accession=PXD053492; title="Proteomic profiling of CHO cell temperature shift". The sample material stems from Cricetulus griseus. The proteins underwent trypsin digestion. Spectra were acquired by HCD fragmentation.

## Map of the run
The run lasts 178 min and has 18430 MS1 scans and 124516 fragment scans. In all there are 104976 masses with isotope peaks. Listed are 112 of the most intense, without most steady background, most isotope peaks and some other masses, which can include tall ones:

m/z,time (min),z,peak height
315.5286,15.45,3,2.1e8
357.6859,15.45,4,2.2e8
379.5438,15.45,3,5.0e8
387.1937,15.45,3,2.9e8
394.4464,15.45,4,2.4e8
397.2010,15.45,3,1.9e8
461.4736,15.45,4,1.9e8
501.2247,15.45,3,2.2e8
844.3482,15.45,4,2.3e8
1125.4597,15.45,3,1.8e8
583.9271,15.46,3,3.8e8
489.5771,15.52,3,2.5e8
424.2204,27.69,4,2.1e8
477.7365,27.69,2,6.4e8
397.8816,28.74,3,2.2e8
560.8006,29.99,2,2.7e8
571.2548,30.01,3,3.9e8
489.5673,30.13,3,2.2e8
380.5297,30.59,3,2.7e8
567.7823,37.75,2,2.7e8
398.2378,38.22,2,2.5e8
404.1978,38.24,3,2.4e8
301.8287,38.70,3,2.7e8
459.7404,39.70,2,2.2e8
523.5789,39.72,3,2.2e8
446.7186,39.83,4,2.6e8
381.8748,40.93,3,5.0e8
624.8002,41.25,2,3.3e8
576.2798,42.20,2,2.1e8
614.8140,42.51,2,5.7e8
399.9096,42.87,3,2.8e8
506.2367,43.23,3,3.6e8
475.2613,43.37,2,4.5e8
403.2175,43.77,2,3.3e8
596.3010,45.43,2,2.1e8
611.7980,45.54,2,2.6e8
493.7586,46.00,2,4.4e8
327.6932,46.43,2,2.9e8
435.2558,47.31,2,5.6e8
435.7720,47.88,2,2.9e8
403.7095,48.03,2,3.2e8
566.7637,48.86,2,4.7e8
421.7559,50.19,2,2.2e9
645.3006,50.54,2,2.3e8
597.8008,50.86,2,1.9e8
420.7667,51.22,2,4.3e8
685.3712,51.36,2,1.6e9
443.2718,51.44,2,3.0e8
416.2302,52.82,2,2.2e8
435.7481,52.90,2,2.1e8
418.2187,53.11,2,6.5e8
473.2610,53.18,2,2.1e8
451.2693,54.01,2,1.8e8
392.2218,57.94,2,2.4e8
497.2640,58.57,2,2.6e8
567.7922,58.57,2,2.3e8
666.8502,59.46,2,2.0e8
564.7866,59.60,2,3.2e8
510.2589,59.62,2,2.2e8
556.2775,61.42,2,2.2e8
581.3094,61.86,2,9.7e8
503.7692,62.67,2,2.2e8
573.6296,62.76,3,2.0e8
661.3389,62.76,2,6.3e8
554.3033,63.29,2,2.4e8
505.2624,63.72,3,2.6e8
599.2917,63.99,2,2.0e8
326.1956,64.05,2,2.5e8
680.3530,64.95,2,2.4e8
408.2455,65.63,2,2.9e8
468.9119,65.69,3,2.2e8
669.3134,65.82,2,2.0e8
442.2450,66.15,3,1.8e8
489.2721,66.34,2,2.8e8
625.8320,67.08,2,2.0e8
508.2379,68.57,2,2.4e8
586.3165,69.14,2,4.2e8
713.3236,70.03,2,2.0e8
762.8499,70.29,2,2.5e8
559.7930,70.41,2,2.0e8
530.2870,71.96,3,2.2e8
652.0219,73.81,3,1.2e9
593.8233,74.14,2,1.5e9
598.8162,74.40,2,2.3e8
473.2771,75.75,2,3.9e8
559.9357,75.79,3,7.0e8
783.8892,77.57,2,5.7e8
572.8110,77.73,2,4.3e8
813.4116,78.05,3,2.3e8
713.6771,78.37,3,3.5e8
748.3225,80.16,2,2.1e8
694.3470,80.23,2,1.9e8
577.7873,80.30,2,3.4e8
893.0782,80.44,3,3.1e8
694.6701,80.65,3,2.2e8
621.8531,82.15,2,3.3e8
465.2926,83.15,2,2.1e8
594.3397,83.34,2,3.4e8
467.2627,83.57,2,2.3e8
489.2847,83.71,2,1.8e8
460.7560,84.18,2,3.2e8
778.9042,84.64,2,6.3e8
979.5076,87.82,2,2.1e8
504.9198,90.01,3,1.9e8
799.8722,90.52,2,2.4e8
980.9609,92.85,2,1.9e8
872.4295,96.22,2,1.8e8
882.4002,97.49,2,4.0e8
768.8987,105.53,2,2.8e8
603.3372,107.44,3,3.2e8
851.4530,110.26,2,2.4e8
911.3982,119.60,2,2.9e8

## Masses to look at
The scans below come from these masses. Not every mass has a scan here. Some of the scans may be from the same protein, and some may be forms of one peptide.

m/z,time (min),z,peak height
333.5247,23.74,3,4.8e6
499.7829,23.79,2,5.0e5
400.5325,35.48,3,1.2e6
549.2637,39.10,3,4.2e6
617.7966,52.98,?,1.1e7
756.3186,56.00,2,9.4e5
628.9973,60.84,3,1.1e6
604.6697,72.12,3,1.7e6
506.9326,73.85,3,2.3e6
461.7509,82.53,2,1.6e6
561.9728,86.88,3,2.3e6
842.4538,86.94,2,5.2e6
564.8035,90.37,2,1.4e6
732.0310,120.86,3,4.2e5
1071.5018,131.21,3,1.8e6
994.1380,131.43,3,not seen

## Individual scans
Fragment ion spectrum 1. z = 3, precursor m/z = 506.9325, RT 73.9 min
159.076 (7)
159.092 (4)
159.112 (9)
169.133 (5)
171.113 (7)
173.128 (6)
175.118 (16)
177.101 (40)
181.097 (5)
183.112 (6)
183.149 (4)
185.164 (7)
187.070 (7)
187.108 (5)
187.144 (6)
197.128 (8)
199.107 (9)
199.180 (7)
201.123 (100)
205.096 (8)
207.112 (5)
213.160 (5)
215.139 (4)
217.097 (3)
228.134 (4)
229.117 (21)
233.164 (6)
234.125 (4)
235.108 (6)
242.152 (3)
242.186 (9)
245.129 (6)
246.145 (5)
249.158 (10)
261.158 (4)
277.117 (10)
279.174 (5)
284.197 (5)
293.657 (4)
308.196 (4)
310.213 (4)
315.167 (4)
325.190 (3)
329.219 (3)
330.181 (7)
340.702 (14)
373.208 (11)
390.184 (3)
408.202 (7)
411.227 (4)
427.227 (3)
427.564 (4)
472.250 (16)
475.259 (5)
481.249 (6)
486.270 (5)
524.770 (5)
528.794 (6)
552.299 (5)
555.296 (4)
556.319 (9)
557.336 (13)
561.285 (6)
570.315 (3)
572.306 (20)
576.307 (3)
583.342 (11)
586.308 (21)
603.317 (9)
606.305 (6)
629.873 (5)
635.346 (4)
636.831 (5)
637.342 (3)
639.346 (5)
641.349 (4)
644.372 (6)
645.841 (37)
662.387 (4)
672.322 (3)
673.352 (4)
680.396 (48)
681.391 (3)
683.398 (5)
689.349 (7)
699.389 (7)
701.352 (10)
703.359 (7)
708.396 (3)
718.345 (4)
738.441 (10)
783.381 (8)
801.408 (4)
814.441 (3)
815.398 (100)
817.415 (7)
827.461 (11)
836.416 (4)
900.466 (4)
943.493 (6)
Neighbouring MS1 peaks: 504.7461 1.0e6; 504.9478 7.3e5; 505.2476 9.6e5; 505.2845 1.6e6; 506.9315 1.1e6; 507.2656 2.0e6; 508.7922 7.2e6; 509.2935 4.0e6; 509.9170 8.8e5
Peak assignments: 175.118 y1, 475.259 y4, 603.317 y5, 718.345 y6, 815.398 y7, 408.202 y7^2, 943.493 y8, 472.250 y8^2, 528.794 y9^2, 572.306 y10^2, 645.841 y11^2, 229.117 b2, 576.307 b5, 636.831 y11-H2O^2, 201.123 a2, 329.219 SLK internal
Hits: {"DLFSLKPDQSNVR": 0.99}
Source protein: Solute carrier family 12 member 7 isoform X3 (Slc12a7, A0A8C2M7G0)

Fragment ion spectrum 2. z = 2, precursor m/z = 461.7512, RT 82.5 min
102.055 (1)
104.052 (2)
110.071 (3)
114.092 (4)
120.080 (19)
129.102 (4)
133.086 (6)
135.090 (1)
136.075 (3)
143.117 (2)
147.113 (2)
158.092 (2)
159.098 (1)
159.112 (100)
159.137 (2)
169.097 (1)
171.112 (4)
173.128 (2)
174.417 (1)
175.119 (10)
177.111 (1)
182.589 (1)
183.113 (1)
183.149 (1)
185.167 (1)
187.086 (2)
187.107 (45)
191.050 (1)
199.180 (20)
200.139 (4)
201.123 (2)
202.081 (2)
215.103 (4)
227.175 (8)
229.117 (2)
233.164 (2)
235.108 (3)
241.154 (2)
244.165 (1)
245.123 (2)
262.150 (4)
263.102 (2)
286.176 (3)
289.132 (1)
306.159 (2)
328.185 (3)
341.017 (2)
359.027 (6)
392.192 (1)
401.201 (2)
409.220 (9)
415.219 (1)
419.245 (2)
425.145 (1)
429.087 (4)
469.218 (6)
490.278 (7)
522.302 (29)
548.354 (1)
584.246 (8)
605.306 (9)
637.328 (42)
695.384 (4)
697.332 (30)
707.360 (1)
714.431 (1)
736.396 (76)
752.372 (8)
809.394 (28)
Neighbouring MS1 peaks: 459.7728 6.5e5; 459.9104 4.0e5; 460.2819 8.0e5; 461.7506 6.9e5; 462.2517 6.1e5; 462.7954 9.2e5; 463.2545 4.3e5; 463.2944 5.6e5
Peak assignments: 175.119 y1, 262.150 y2, 409.220 y3, 522.302 y4, 637.328 y5, 736.396 y6, 187.107 b2, 286.176 b3, 401.201 b4, 158.092 y1-NH3, 245.123 y2-NH3, 392.192 y3-NH3, 169.097 b2-H2O, 159.112 a2, 201.123 DL-CO internal, 215.103 VD internal, 229.117 DL internal, 235.108 FS internal, 328.185 VDL internal, 120.080 imm(F)
Hits: {"SVVDLFSR": 0.99}
Source protein: N-acetyltransferase family 8 member 7 (LOC100767690, G3HYC0)
Probably co-isolated: IGFDAIMR, charge 2, m/z 461.74; its peaks: 171.112 b2, 306.159 y2, 419.245 y3, 490.278 y4, 605.306 y5, 752.372 y6, 809.394 y7

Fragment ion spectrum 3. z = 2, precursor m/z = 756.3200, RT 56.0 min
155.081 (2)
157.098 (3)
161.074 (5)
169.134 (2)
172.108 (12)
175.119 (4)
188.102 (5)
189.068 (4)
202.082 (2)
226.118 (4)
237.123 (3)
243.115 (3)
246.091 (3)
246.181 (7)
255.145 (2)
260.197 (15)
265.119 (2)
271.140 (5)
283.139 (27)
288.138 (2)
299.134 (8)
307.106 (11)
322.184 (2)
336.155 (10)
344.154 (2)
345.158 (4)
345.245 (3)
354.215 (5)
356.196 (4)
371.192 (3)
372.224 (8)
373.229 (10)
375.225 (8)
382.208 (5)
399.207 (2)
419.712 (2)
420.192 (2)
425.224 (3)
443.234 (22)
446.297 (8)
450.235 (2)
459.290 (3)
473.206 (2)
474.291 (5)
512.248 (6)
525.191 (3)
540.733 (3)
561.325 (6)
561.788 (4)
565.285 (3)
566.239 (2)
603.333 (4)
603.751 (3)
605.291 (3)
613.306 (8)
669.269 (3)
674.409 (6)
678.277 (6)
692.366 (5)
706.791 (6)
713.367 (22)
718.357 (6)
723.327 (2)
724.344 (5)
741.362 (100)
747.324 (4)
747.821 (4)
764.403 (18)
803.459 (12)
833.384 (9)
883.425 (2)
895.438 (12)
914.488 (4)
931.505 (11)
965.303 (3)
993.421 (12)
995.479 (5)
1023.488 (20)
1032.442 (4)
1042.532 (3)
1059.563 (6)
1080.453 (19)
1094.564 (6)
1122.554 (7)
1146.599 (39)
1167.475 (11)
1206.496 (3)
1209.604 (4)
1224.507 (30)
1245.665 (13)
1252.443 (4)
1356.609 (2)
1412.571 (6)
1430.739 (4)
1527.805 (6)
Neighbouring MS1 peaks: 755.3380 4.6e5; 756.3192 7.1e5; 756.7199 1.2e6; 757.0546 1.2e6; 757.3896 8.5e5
Peak assignments: 260.197 y2, 375.225 y3, 474.291 y4, 603.333 y5, 718.357 y6, 833.384 y7, 993.421 y8, 1080.453 y9, 540.733 y9^2, 1167.475 y10, 1224.507 y11, 678.277 y12^2, 1412.571 y13, 706.791 y13^2, 157.098 b2, 288.138 b3, 345.158 b4, 1252.443 b12, 1206.496 y11-H2O, 603.751 y11-H2O^2, 669.269 y12-H2O^2, 747.324 precursor-H2O^2, 747.821 precursor-NH3^2, 246.091 GMG internal
Hits: {"VGMGSSC[Carbamidomethyl]DDEVDIK": 0.99}
Source protein: Alpha-ketoglutarate-dependent dioxygenase FTO (Fto, A0A9J7JG17)

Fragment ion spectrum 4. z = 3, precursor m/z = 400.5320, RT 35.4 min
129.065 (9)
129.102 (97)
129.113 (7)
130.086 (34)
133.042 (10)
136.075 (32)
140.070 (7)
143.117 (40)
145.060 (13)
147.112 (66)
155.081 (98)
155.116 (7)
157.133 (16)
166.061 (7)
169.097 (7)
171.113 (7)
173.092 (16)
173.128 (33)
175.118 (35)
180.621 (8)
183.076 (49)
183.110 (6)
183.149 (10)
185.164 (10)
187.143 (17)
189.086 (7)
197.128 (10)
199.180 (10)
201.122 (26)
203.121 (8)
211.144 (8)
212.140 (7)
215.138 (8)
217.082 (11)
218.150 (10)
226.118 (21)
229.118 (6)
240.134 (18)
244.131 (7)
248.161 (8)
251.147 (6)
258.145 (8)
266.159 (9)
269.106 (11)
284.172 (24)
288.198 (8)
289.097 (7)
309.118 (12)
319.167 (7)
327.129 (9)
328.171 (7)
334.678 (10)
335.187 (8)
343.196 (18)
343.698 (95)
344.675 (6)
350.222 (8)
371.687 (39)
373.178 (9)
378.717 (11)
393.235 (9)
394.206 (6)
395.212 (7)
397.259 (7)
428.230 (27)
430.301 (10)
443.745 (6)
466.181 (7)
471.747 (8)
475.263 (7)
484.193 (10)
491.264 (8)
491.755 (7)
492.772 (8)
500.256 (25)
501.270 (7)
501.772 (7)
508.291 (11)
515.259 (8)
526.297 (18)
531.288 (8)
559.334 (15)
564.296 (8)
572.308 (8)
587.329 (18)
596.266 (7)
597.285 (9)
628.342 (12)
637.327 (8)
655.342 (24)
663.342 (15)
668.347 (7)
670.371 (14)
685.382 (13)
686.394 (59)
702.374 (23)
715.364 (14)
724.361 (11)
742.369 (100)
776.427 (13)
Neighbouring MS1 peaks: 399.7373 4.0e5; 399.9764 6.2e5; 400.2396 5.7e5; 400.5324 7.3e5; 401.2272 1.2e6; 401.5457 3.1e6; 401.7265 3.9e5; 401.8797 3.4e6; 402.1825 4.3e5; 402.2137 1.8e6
Peak assignments: 147.112 y1, 284.172 y2, 397.259 y3, 526.297 y4, 655.342 y5, 328.171 y5^2, 742.369 y6, 371.687 y6^2, 428.230 y7^2, 471.747 y8^2, 500.256 y9^2, 129.102 y1-H2O, 130.086 y1-NH3, 266.159 y2-H2O, 508.291 y4-H2O, 637.327 y5-H2O, 319.167 y5-H2O^2, 724.361 y6-H2O, 183.076 b2-H2O, 327.129 b4-H2O, 173.092 a2, 240.134 GSI-H2O internal, 258.145 GSI internal
Hits: {"EAGSISEELHK": 0.99}
Source protein: Alpha-ketoglutarate-dependent dioxygenase FTO (Fto, A0A9J7JG17)

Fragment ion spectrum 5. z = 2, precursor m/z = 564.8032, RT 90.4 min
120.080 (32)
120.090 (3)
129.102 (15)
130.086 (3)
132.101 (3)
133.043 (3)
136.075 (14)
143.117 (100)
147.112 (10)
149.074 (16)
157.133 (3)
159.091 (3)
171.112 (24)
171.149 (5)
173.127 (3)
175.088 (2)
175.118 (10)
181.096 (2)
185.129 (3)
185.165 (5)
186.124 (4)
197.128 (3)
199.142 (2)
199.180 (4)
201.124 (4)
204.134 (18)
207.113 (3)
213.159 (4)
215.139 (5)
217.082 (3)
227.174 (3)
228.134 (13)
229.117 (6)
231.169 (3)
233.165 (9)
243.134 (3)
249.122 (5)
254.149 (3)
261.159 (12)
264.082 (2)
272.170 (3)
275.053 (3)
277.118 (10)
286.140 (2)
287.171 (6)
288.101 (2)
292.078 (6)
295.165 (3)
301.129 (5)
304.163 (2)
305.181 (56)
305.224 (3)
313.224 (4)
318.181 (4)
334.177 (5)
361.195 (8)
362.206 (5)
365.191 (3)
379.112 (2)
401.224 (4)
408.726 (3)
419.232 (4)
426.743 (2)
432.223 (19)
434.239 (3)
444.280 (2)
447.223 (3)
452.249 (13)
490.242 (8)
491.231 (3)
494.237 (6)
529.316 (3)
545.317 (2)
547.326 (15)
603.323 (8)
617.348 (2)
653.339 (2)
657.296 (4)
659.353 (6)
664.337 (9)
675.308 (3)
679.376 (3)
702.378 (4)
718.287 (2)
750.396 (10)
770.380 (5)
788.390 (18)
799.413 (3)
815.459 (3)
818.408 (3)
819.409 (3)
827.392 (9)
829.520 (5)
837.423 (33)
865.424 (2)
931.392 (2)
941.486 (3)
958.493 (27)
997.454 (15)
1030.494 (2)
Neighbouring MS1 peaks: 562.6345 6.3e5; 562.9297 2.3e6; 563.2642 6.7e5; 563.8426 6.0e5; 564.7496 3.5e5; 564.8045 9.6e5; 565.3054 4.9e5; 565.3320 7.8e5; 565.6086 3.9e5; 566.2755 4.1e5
Peak assignments: 132.101 y1, 295.165 y2, 432.223 y3, 659.353 y5, 788.390 y6, 958.493 y8, 171.112 b2, 228.134 b3, 770.380 y6-H2O, 452.249 b5-H2O, 679.376 b7-H2O, 408.726 b8-H2O^2, 143.117 a2, 365.191 NIH internal, 494.237 ENIH internal, 136.075 imm(Y)
Hits: {"GIGIENIHYL": 0.99}
Source protein: Malignant T-cell-amplified sequence (Mcts1, A0A3L7H1Q9)

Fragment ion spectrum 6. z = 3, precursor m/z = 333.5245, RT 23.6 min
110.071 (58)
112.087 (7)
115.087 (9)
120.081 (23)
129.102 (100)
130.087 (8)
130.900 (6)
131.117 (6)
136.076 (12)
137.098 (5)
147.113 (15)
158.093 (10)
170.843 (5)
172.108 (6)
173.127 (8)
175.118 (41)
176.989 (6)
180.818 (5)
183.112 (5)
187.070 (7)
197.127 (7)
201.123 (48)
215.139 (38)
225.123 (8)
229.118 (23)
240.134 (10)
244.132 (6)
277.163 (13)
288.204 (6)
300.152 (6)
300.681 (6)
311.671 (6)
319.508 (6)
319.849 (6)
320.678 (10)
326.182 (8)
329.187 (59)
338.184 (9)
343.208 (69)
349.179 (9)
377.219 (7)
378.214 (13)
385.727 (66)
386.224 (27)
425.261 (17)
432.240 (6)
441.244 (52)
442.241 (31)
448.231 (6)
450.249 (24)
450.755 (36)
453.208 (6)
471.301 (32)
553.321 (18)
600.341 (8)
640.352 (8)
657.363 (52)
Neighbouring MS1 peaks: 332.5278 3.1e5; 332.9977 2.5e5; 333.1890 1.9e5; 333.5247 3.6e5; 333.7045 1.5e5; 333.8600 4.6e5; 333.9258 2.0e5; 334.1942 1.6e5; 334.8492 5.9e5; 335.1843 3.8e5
Peak assignments: 175.118 y1, 343.208 y3, 172.108 y3^2, 471.301 y4, 600.341 y5, 657.363 y6, 329.187 y6^2, 385.727 y7^2, 450.249 y8^2, 229.118 b2, 158.093 y1-NH3, 326.182 y3-NH3, 320.678 y6-NH3^2, 377.219 y7-NH3^2, 441.244 y8-H2O^2, 201.123 a2, 187.070 GE internal, 300.152 ELG internal, 112.087 imm(R-NH3)
Hits: {"VELGEKPAR": 0.99}
Source protein: Extended synaptotagmin-1 (Esyt1, A0A8C2MCB3)

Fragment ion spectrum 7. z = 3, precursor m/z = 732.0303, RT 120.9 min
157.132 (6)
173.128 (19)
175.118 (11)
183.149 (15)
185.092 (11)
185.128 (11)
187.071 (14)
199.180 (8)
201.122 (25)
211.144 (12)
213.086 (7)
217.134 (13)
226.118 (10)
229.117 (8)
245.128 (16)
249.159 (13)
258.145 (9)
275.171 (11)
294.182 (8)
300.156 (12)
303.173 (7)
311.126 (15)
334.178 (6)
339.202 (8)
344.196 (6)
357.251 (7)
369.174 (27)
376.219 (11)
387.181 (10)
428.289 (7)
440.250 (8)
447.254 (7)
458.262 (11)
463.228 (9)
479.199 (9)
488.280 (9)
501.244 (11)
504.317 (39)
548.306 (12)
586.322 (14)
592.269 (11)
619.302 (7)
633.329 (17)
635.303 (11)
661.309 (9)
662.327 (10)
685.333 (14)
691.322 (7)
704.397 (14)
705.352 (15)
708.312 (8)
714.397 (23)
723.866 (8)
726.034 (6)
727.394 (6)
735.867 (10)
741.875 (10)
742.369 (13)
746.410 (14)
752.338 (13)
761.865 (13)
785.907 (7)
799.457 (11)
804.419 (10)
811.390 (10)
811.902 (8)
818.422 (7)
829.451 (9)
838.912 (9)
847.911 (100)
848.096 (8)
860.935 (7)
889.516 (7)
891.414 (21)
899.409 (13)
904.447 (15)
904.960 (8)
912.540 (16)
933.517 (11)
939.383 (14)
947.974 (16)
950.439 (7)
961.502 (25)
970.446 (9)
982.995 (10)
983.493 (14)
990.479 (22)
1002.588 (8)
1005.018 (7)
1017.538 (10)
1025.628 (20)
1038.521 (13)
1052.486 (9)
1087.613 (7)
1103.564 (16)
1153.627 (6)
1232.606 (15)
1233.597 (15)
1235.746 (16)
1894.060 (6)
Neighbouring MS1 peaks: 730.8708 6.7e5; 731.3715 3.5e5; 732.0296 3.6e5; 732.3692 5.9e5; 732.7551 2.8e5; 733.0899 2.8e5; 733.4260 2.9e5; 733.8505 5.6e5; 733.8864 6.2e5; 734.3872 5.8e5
Peak assignments: 175.118 y1, 661.309 y5, 891.414 y7, 990.479 y8, 1103.564 y9, 1232.606 y10, 685.333 y11^2, 741.875 y12^2, 847.911 y14^2, 904.447 y15^2, 947.974 y16^2, 187.071 b2, 300.156 b3, 387.181 b4, 838.912 y14-H2O^2, 369.174 b4-H2O, 726.034 precursor-H2O^3, 463.228 PDLH internal, 592.269 PDLHE internal, 705.352 PDLHEI internal
Hits: {"ADLSIPDLHEIVTEELEDR": 0.99}
Source protein: Ral GTPase-activating protein subunit beta (Ralgapb, A0A9J7G5Q4)
Probably co-isolated: EAC[Carbamidomethyl]PELDYFVAFSSVSC[Carbamidomethyl]GR, charge 3, m/z 731.99; its peaks: 479.199 y4, 752.338 y7, 899.409 y8, 970.446 y9

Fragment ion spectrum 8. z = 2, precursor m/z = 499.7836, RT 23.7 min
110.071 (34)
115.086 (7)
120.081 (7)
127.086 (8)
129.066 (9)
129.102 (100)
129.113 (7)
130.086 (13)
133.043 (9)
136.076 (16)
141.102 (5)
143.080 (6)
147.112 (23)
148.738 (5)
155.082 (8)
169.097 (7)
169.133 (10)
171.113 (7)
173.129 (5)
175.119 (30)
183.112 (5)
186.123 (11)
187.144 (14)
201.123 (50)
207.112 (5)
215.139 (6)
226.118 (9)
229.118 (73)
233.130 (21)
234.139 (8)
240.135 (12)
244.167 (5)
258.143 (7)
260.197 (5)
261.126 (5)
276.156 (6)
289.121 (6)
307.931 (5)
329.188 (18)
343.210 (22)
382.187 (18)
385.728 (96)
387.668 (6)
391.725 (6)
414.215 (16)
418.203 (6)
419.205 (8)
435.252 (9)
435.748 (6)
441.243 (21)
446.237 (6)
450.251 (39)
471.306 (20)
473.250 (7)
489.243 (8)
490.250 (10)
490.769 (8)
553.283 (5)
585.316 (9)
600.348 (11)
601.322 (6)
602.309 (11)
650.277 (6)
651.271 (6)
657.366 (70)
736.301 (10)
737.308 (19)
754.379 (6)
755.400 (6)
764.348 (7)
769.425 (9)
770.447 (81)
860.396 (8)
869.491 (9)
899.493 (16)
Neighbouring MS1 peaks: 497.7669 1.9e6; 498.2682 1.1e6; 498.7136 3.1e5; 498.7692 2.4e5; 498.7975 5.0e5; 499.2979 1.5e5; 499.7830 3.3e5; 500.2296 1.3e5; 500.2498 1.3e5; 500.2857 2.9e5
Same neutral mass as scan 6, in a different charge state and at about the same time. The peaks in common include that scan's y1, y3, y4, y5, y6, y6^2, y7^2 and y8^2.
Peak assignments: 175.119 y1, 343.210 y3, 471.306 y4, 600.348 y5, 657.366 y6, 329.188 y6^2, 770.447 y7, 385.728 y7^2, 899.493 y8, 450.251 y8^2, 229.118 b2, 441.243 y8-H2O^2, 201.123 a2, 141.102 PA-CO internal, 169.097 PA internal, 171.113 LG internal, 240.135 EK-H2O internal, 258.143 EK internal, 129.113 imm(R)
Hits: {"VELGEKPAR": 0.99}
Source protein: Extended synaptotagmin-1 (Esyt1, A0A8C2MCB3)

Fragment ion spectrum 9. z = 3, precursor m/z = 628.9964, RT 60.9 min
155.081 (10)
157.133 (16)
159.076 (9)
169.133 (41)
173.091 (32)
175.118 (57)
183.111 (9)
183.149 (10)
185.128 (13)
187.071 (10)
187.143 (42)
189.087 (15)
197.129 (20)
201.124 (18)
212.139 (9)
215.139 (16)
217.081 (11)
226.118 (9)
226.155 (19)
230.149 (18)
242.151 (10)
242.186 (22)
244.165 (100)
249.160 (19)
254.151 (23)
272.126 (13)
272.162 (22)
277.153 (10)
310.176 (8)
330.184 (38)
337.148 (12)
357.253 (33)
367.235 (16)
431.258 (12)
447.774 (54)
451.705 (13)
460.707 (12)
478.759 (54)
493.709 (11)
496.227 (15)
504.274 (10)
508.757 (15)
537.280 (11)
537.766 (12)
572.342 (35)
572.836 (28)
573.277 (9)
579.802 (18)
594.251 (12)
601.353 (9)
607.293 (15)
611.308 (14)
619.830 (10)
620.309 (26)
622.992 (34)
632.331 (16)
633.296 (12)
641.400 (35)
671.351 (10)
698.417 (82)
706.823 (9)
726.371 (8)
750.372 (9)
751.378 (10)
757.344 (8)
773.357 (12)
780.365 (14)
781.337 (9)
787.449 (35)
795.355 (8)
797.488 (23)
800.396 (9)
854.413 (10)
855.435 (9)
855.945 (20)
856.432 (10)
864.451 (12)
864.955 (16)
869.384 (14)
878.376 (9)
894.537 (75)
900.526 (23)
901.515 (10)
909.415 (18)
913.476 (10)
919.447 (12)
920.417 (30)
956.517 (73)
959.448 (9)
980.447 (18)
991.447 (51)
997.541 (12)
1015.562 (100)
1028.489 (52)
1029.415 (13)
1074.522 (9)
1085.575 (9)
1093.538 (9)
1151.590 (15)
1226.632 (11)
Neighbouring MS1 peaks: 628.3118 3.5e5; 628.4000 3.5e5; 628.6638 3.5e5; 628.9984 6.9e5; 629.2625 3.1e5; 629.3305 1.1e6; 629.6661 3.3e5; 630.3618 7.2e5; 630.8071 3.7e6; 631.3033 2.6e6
Peak assignments: 431.258 y4, 641.400 y6, 698.417 y7, 797.488 y8, 894.537 y9, 447.774 y9^2, 607.293 b6, 920.417 b9, 460.707 b9^2, 991.447 b10, 496.227 b10^2, 773.357 b8-H2O, 451.705 b9-H2O^2, 183.149 a2, 622.992 precursor-H2O^3, 254.151 PVG internal, 272.126 SPS internal, 367.235 VGPL internal
Hits: {"LPHGDSPSEAPVGPLGQVK": 0.90}
Source protein: Extended synaptotagmin-1 (Esyt1, A0A8C2MCB3)

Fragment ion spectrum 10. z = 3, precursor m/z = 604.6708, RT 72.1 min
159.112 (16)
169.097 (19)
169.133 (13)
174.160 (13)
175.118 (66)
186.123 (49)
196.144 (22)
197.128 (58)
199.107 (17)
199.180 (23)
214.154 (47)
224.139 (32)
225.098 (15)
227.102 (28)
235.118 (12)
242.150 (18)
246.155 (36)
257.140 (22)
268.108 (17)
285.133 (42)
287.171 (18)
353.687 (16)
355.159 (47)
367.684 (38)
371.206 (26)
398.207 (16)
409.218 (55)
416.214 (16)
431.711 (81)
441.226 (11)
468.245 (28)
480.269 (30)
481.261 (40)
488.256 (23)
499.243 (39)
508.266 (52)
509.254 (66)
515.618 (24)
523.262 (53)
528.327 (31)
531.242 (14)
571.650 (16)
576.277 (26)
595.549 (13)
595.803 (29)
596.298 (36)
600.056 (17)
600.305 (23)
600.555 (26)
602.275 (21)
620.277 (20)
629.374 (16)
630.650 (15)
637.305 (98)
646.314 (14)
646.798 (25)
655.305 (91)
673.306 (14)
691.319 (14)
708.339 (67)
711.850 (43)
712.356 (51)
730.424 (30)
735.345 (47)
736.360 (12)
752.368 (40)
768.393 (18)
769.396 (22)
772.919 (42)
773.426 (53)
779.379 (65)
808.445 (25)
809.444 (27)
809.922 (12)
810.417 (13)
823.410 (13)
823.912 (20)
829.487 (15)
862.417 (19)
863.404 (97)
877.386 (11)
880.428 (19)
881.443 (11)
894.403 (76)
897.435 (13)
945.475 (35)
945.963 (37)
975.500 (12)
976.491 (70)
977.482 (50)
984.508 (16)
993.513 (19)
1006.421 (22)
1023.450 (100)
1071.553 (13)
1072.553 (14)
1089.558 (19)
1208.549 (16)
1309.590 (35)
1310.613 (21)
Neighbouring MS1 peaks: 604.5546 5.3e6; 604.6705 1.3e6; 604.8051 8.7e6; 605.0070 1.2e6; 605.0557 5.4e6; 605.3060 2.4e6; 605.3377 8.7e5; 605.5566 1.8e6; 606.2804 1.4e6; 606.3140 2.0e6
Peak assignments: 528.327 y4, 629.374 y5, 730.424 y6, 829.487 y7, 772.919 y13^2, 515.618 y13^3, 808.445 y14^2, 571.650 y15^3, 197.128 b2, 169.133 a2, 773.426 y13^2+i
Hits: {"VPAPLETFQVTTPQRK": 0.90}
Source protein: Delta(14)-sterol reductase LBR (Lbr, G3GRA0)
Probably co-isolated: QLFHPEQLITGKEDAANNYAR, charge 4, m/z 604.56; its peaks: 175.118 y1, 242.150 b2, 246.155 y2, 409.218 y3, 523.262 y4, 637.305 y5, 708.339 y6, 779.379 y7, 880.428 b7, 894.403 y8, 993.513 b8, 1023.450 y9

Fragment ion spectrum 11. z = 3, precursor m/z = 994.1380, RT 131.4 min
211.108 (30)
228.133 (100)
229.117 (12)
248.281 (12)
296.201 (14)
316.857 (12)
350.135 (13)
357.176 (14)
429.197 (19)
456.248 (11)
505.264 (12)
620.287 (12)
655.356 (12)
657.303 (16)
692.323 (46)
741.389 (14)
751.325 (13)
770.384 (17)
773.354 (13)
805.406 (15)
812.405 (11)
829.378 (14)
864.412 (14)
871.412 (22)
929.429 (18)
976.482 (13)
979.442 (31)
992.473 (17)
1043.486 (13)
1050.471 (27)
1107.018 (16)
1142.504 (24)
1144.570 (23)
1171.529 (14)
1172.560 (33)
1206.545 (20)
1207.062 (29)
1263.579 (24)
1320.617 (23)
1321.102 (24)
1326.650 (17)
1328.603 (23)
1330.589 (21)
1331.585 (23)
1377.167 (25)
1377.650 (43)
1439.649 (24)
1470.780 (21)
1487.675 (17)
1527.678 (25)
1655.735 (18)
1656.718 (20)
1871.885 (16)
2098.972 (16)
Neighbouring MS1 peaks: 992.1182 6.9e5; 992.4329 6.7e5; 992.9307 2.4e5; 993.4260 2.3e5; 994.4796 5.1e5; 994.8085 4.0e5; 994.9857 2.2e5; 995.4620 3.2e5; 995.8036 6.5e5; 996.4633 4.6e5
Peak assignments: 505.264 y4, 620.287 y5, 751.325 y6, 864.412 y7, 979.442 y8, 1142.504 y9, 1328.603 y10, 1527.678 y12, 1655.735 y14, 992.473 y17^2, 2098.972 y18, 1206.545 y21^2, 1320.617 y23^2, 1377.167 y24^2, 228.133 b2, 456.248 b4, 211.108 b2-NH3, 357.176 QLD internal, 429.197 DLAE internal
Hits: {"VQLDLAEIDLSQGAAQWYDLMDDKDK": 0.99}
Source protein: Extended synaptotagmin-1 (Esyt1, A0A8C2MCB3)

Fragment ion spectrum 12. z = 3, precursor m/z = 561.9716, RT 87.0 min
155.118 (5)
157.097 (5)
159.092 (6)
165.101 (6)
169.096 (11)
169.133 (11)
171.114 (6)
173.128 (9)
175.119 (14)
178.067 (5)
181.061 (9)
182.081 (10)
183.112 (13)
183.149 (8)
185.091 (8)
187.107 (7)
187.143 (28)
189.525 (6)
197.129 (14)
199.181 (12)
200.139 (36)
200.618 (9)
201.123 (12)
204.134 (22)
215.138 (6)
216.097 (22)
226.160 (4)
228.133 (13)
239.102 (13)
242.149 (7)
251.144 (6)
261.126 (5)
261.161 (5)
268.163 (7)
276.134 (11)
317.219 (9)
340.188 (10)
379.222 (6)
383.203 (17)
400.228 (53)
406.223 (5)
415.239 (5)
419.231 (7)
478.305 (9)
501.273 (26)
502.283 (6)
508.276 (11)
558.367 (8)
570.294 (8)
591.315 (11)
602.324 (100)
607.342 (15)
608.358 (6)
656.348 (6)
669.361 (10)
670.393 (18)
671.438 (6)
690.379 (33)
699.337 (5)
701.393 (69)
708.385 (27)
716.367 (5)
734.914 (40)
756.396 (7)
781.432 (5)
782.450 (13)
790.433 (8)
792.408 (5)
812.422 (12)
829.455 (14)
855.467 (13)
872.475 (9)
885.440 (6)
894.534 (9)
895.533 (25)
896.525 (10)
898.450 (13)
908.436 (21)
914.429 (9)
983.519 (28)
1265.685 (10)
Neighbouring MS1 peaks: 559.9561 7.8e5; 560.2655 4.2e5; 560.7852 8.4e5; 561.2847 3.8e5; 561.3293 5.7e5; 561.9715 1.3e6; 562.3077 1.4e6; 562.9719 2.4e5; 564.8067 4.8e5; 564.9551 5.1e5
Compared with scan 10, this peptide measures about 128.10 Da lighter. The peaks in common include that scan's b2. Moved by the same mass: that scan's y4 to 400.228 (y3 here), y5 to 501.273 (y4 here), y6 to 602.324 (y5 here), y7 to 701.393 (y6 here).
Peak assignments: 175.119 y1, 400.228 y3, 200.618 y3^2, 501.273 y4, 251.144 y4^2, 602.324 y5, 701.393 y6, 829.455 y7, 197.129 b2, 268.163 b3, 478.305 b5, 607.342 b6, 708.385 b7, 855.467 b8, 983.519 b9, 383.203 y3-NH3, 812.422 y7-NH3, 406.223 y7-H2O^2, 690.379 b7-H2O, 169.133 a2, 169.096 PA internal, 173.128 VT-CO internal, 183.112 VT-H2O internal, 200.139 QV-CO internal, 201.123 VT internal, 228.133 QV internal, 276.134 FQ internal, 340.188 PLE internal, 508.276 PAPLE internal
Hits: {"VPAPLETFQVTTPQR": 0.99}
Source protein: Delta(14)-sterol reductase LBR (Lbr, G3GRA0)

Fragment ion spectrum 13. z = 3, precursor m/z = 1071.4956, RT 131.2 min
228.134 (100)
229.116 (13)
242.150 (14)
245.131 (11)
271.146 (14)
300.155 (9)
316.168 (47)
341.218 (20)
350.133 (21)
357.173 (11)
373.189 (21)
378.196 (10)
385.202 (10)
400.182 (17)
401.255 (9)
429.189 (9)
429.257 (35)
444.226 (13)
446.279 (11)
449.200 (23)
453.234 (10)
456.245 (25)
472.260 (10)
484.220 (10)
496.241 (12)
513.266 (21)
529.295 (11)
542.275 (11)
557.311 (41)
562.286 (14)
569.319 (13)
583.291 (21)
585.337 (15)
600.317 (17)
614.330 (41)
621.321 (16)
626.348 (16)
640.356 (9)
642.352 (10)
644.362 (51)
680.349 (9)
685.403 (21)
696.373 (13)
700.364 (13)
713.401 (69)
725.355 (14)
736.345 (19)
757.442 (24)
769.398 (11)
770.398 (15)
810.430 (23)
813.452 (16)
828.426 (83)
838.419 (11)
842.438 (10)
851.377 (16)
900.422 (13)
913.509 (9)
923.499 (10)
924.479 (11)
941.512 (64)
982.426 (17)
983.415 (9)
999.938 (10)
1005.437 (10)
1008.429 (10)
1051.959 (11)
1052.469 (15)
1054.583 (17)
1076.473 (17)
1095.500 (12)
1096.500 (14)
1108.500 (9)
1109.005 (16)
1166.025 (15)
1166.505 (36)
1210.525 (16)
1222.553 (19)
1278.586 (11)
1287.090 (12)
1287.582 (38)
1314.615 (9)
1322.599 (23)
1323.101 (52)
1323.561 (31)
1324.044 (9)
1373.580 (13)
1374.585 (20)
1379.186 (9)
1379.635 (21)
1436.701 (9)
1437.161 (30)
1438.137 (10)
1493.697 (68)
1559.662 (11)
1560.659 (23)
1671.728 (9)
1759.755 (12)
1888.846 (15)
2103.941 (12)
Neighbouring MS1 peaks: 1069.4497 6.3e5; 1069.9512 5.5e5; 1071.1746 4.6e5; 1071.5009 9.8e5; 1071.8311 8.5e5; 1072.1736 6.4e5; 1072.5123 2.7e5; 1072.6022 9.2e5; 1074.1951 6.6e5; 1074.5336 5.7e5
Against scan 11, this peptide measures about 232.07 Da heavier. The peaks in common include scan 11's b2 and b4. Shifted by that mass, divided by the ion's charge: that scan's y12 to 1759.755 (y15 here), y17^2 to 1108.500 (y20^2 here), y21^2 to 1322.599 (y24^2 here).
Peak assignments: 378.196 y4, 621.321 y6, 736.345 y7, 851.377 y8, 982.426 y9, 1095.500 y10, 1210.525 y11, 1373.580 y12, 1559.662 y13, 1759.755 y15, 1008.429 y18^2, 1051.959 y19^2, 1108.500 y20^2, 1166.025 y21^2, 1222.553 y22^2, 1287.090 y23^2, 1322.599 y24^2, 228.134 b2, 341.218 b3, 456.245 b4, 569.319 b5, 640.356 b6, 769.398 b7, 999.938 y18-NH3^2, 1436.701 b14-NH3, 300.155 DLA internal, 1052.469 y19^2+i, 1096.500 y10+i, 1109.005 y20^2+i, 1323.101 y24^2+i, 1374.585 y12+i
Hits: {"VQLDLAEIDLSQGAAQ[Deamidated]WYDLMDDKDKGSS": 0.75, "VQLDLAEIDLSQ[Deamidated]GAAQWYDLMDDKDKGSS": 0.20}
Source protein: Extended synaptotagmin-1 (Esyt1, A0A8C2MCB3)

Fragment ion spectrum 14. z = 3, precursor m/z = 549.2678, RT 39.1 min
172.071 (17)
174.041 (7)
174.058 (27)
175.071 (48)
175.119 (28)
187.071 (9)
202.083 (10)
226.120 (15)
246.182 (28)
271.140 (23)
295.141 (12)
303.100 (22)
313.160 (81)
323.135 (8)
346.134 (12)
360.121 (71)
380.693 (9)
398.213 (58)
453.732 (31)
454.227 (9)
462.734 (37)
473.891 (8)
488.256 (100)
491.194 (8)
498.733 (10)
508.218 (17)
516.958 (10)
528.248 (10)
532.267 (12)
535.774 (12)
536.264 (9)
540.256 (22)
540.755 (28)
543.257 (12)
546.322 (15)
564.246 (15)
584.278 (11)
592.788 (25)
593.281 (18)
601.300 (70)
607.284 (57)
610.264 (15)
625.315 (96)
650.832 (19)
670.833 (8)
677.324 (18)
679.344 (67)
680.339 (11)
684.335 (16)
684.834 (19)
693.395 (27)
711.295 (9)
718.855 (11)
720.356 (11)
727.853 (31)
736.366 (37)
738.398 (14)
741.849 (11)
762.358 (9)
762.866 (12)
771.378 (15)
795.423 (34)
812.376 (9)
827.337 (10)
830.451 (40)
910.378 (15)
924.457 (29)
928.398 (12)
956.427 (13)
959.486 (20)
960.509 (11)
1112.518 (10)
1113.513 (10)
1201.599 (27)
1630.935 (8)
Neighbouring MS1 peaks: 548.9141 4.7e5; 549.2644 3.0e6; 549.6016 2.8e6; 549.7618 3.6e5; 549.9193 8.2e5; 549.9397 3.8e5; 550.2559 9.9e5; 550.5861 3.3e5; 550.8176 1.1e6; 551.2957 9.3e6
Peak assignments: 246.182 y2, 546.322 y5, 693.395 y6, 830.451 y7, 959.486 y8, 1201.599 y10, 601.300 y10^2, 650.832 y11^2, 679.344 y12^2, 736.366 y13^2, 175.071 b2, 346.134 b4, 535.774 y9-NH3^2, 592.788 y10-NH3^2, 670.833 y12-NH3^2, 727.853 y13-NH3^2, 771.378 y14-NH3^2, 543.257 precursor-H2O^3, 271.140 NGV internal
Hits: {"SSNGVNQEHFSNVVK": 0.99}
Source protein: Tropomodulin 3 (Tmod3, A0A8C2M4F0)

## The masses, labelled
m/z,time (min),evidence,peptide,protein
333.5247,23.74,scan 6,VELGEKPAR,Esyt1
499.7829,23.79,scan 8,VELGEKPAR,Esyt1
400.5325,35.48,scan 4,EAGSISEELHK,Fto
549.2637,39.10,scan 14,SSNGVNQEHFSNVVK,Tmod3
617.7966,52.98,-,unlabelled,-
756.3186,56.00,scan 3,VGMGSSC[Carbamidomethyl]DDEVDIK,Fto
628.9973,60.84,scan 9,LPHGDSPSEAPVGPLGQVK,Esyt1
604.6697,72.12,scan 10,VPAPLETFQVTTPQRK,Lbr
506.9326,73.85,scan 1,DLFSLKPDQSNVR,Slc12a7
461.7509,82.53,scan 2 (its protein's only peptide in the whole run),SVVDLFSR,N-acetyltransferase family 8 member 7 (G3HYC0) (rests on one peptide)
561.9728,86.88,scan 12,VPAPLETFQVTTPQR,Lbr
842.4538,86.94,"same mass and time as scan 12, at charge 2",VPAPLETFQVTTPQR,Lbr
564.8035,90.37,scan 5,GIGIENIHYL,Mcts1
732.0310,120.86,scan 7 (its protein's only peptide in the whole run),ADLSIPDLHEIVTEELEDR,Ralgapb (rests on one peptide)
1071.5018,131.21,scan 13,VQLDLAEIDLSQGAAQ[Deamidated]WYDLMDDKDKGSS (site uncertain),Esyt1
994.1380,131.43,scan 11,VQLDLAEIDLSQGAAQWYDLMDDKDK,Esyt1

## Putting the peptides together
- Scans 3 and 4: 2 peptides of Alpha-ketoglutarate-dependent dioxygenase FTO (Fto, A0A9J7JG17). These scans cover residues 70-80 and 195-208 of its 548 residues.
- Scans 6, 8, 9, 11 and 13: 4 peptides of Extended synaptotagmin-1 (Esyt1, A0A8C2MCB3). These scans cover residues 175-183, 946-964 and 1064-1092 of its 1092 residues.
- Scans 10 and 12: 2 peptides of Delta(14)-sterol reductase LBR (Lbr, G3GRA0). These scans cover residues 194-209 of its 619 residues.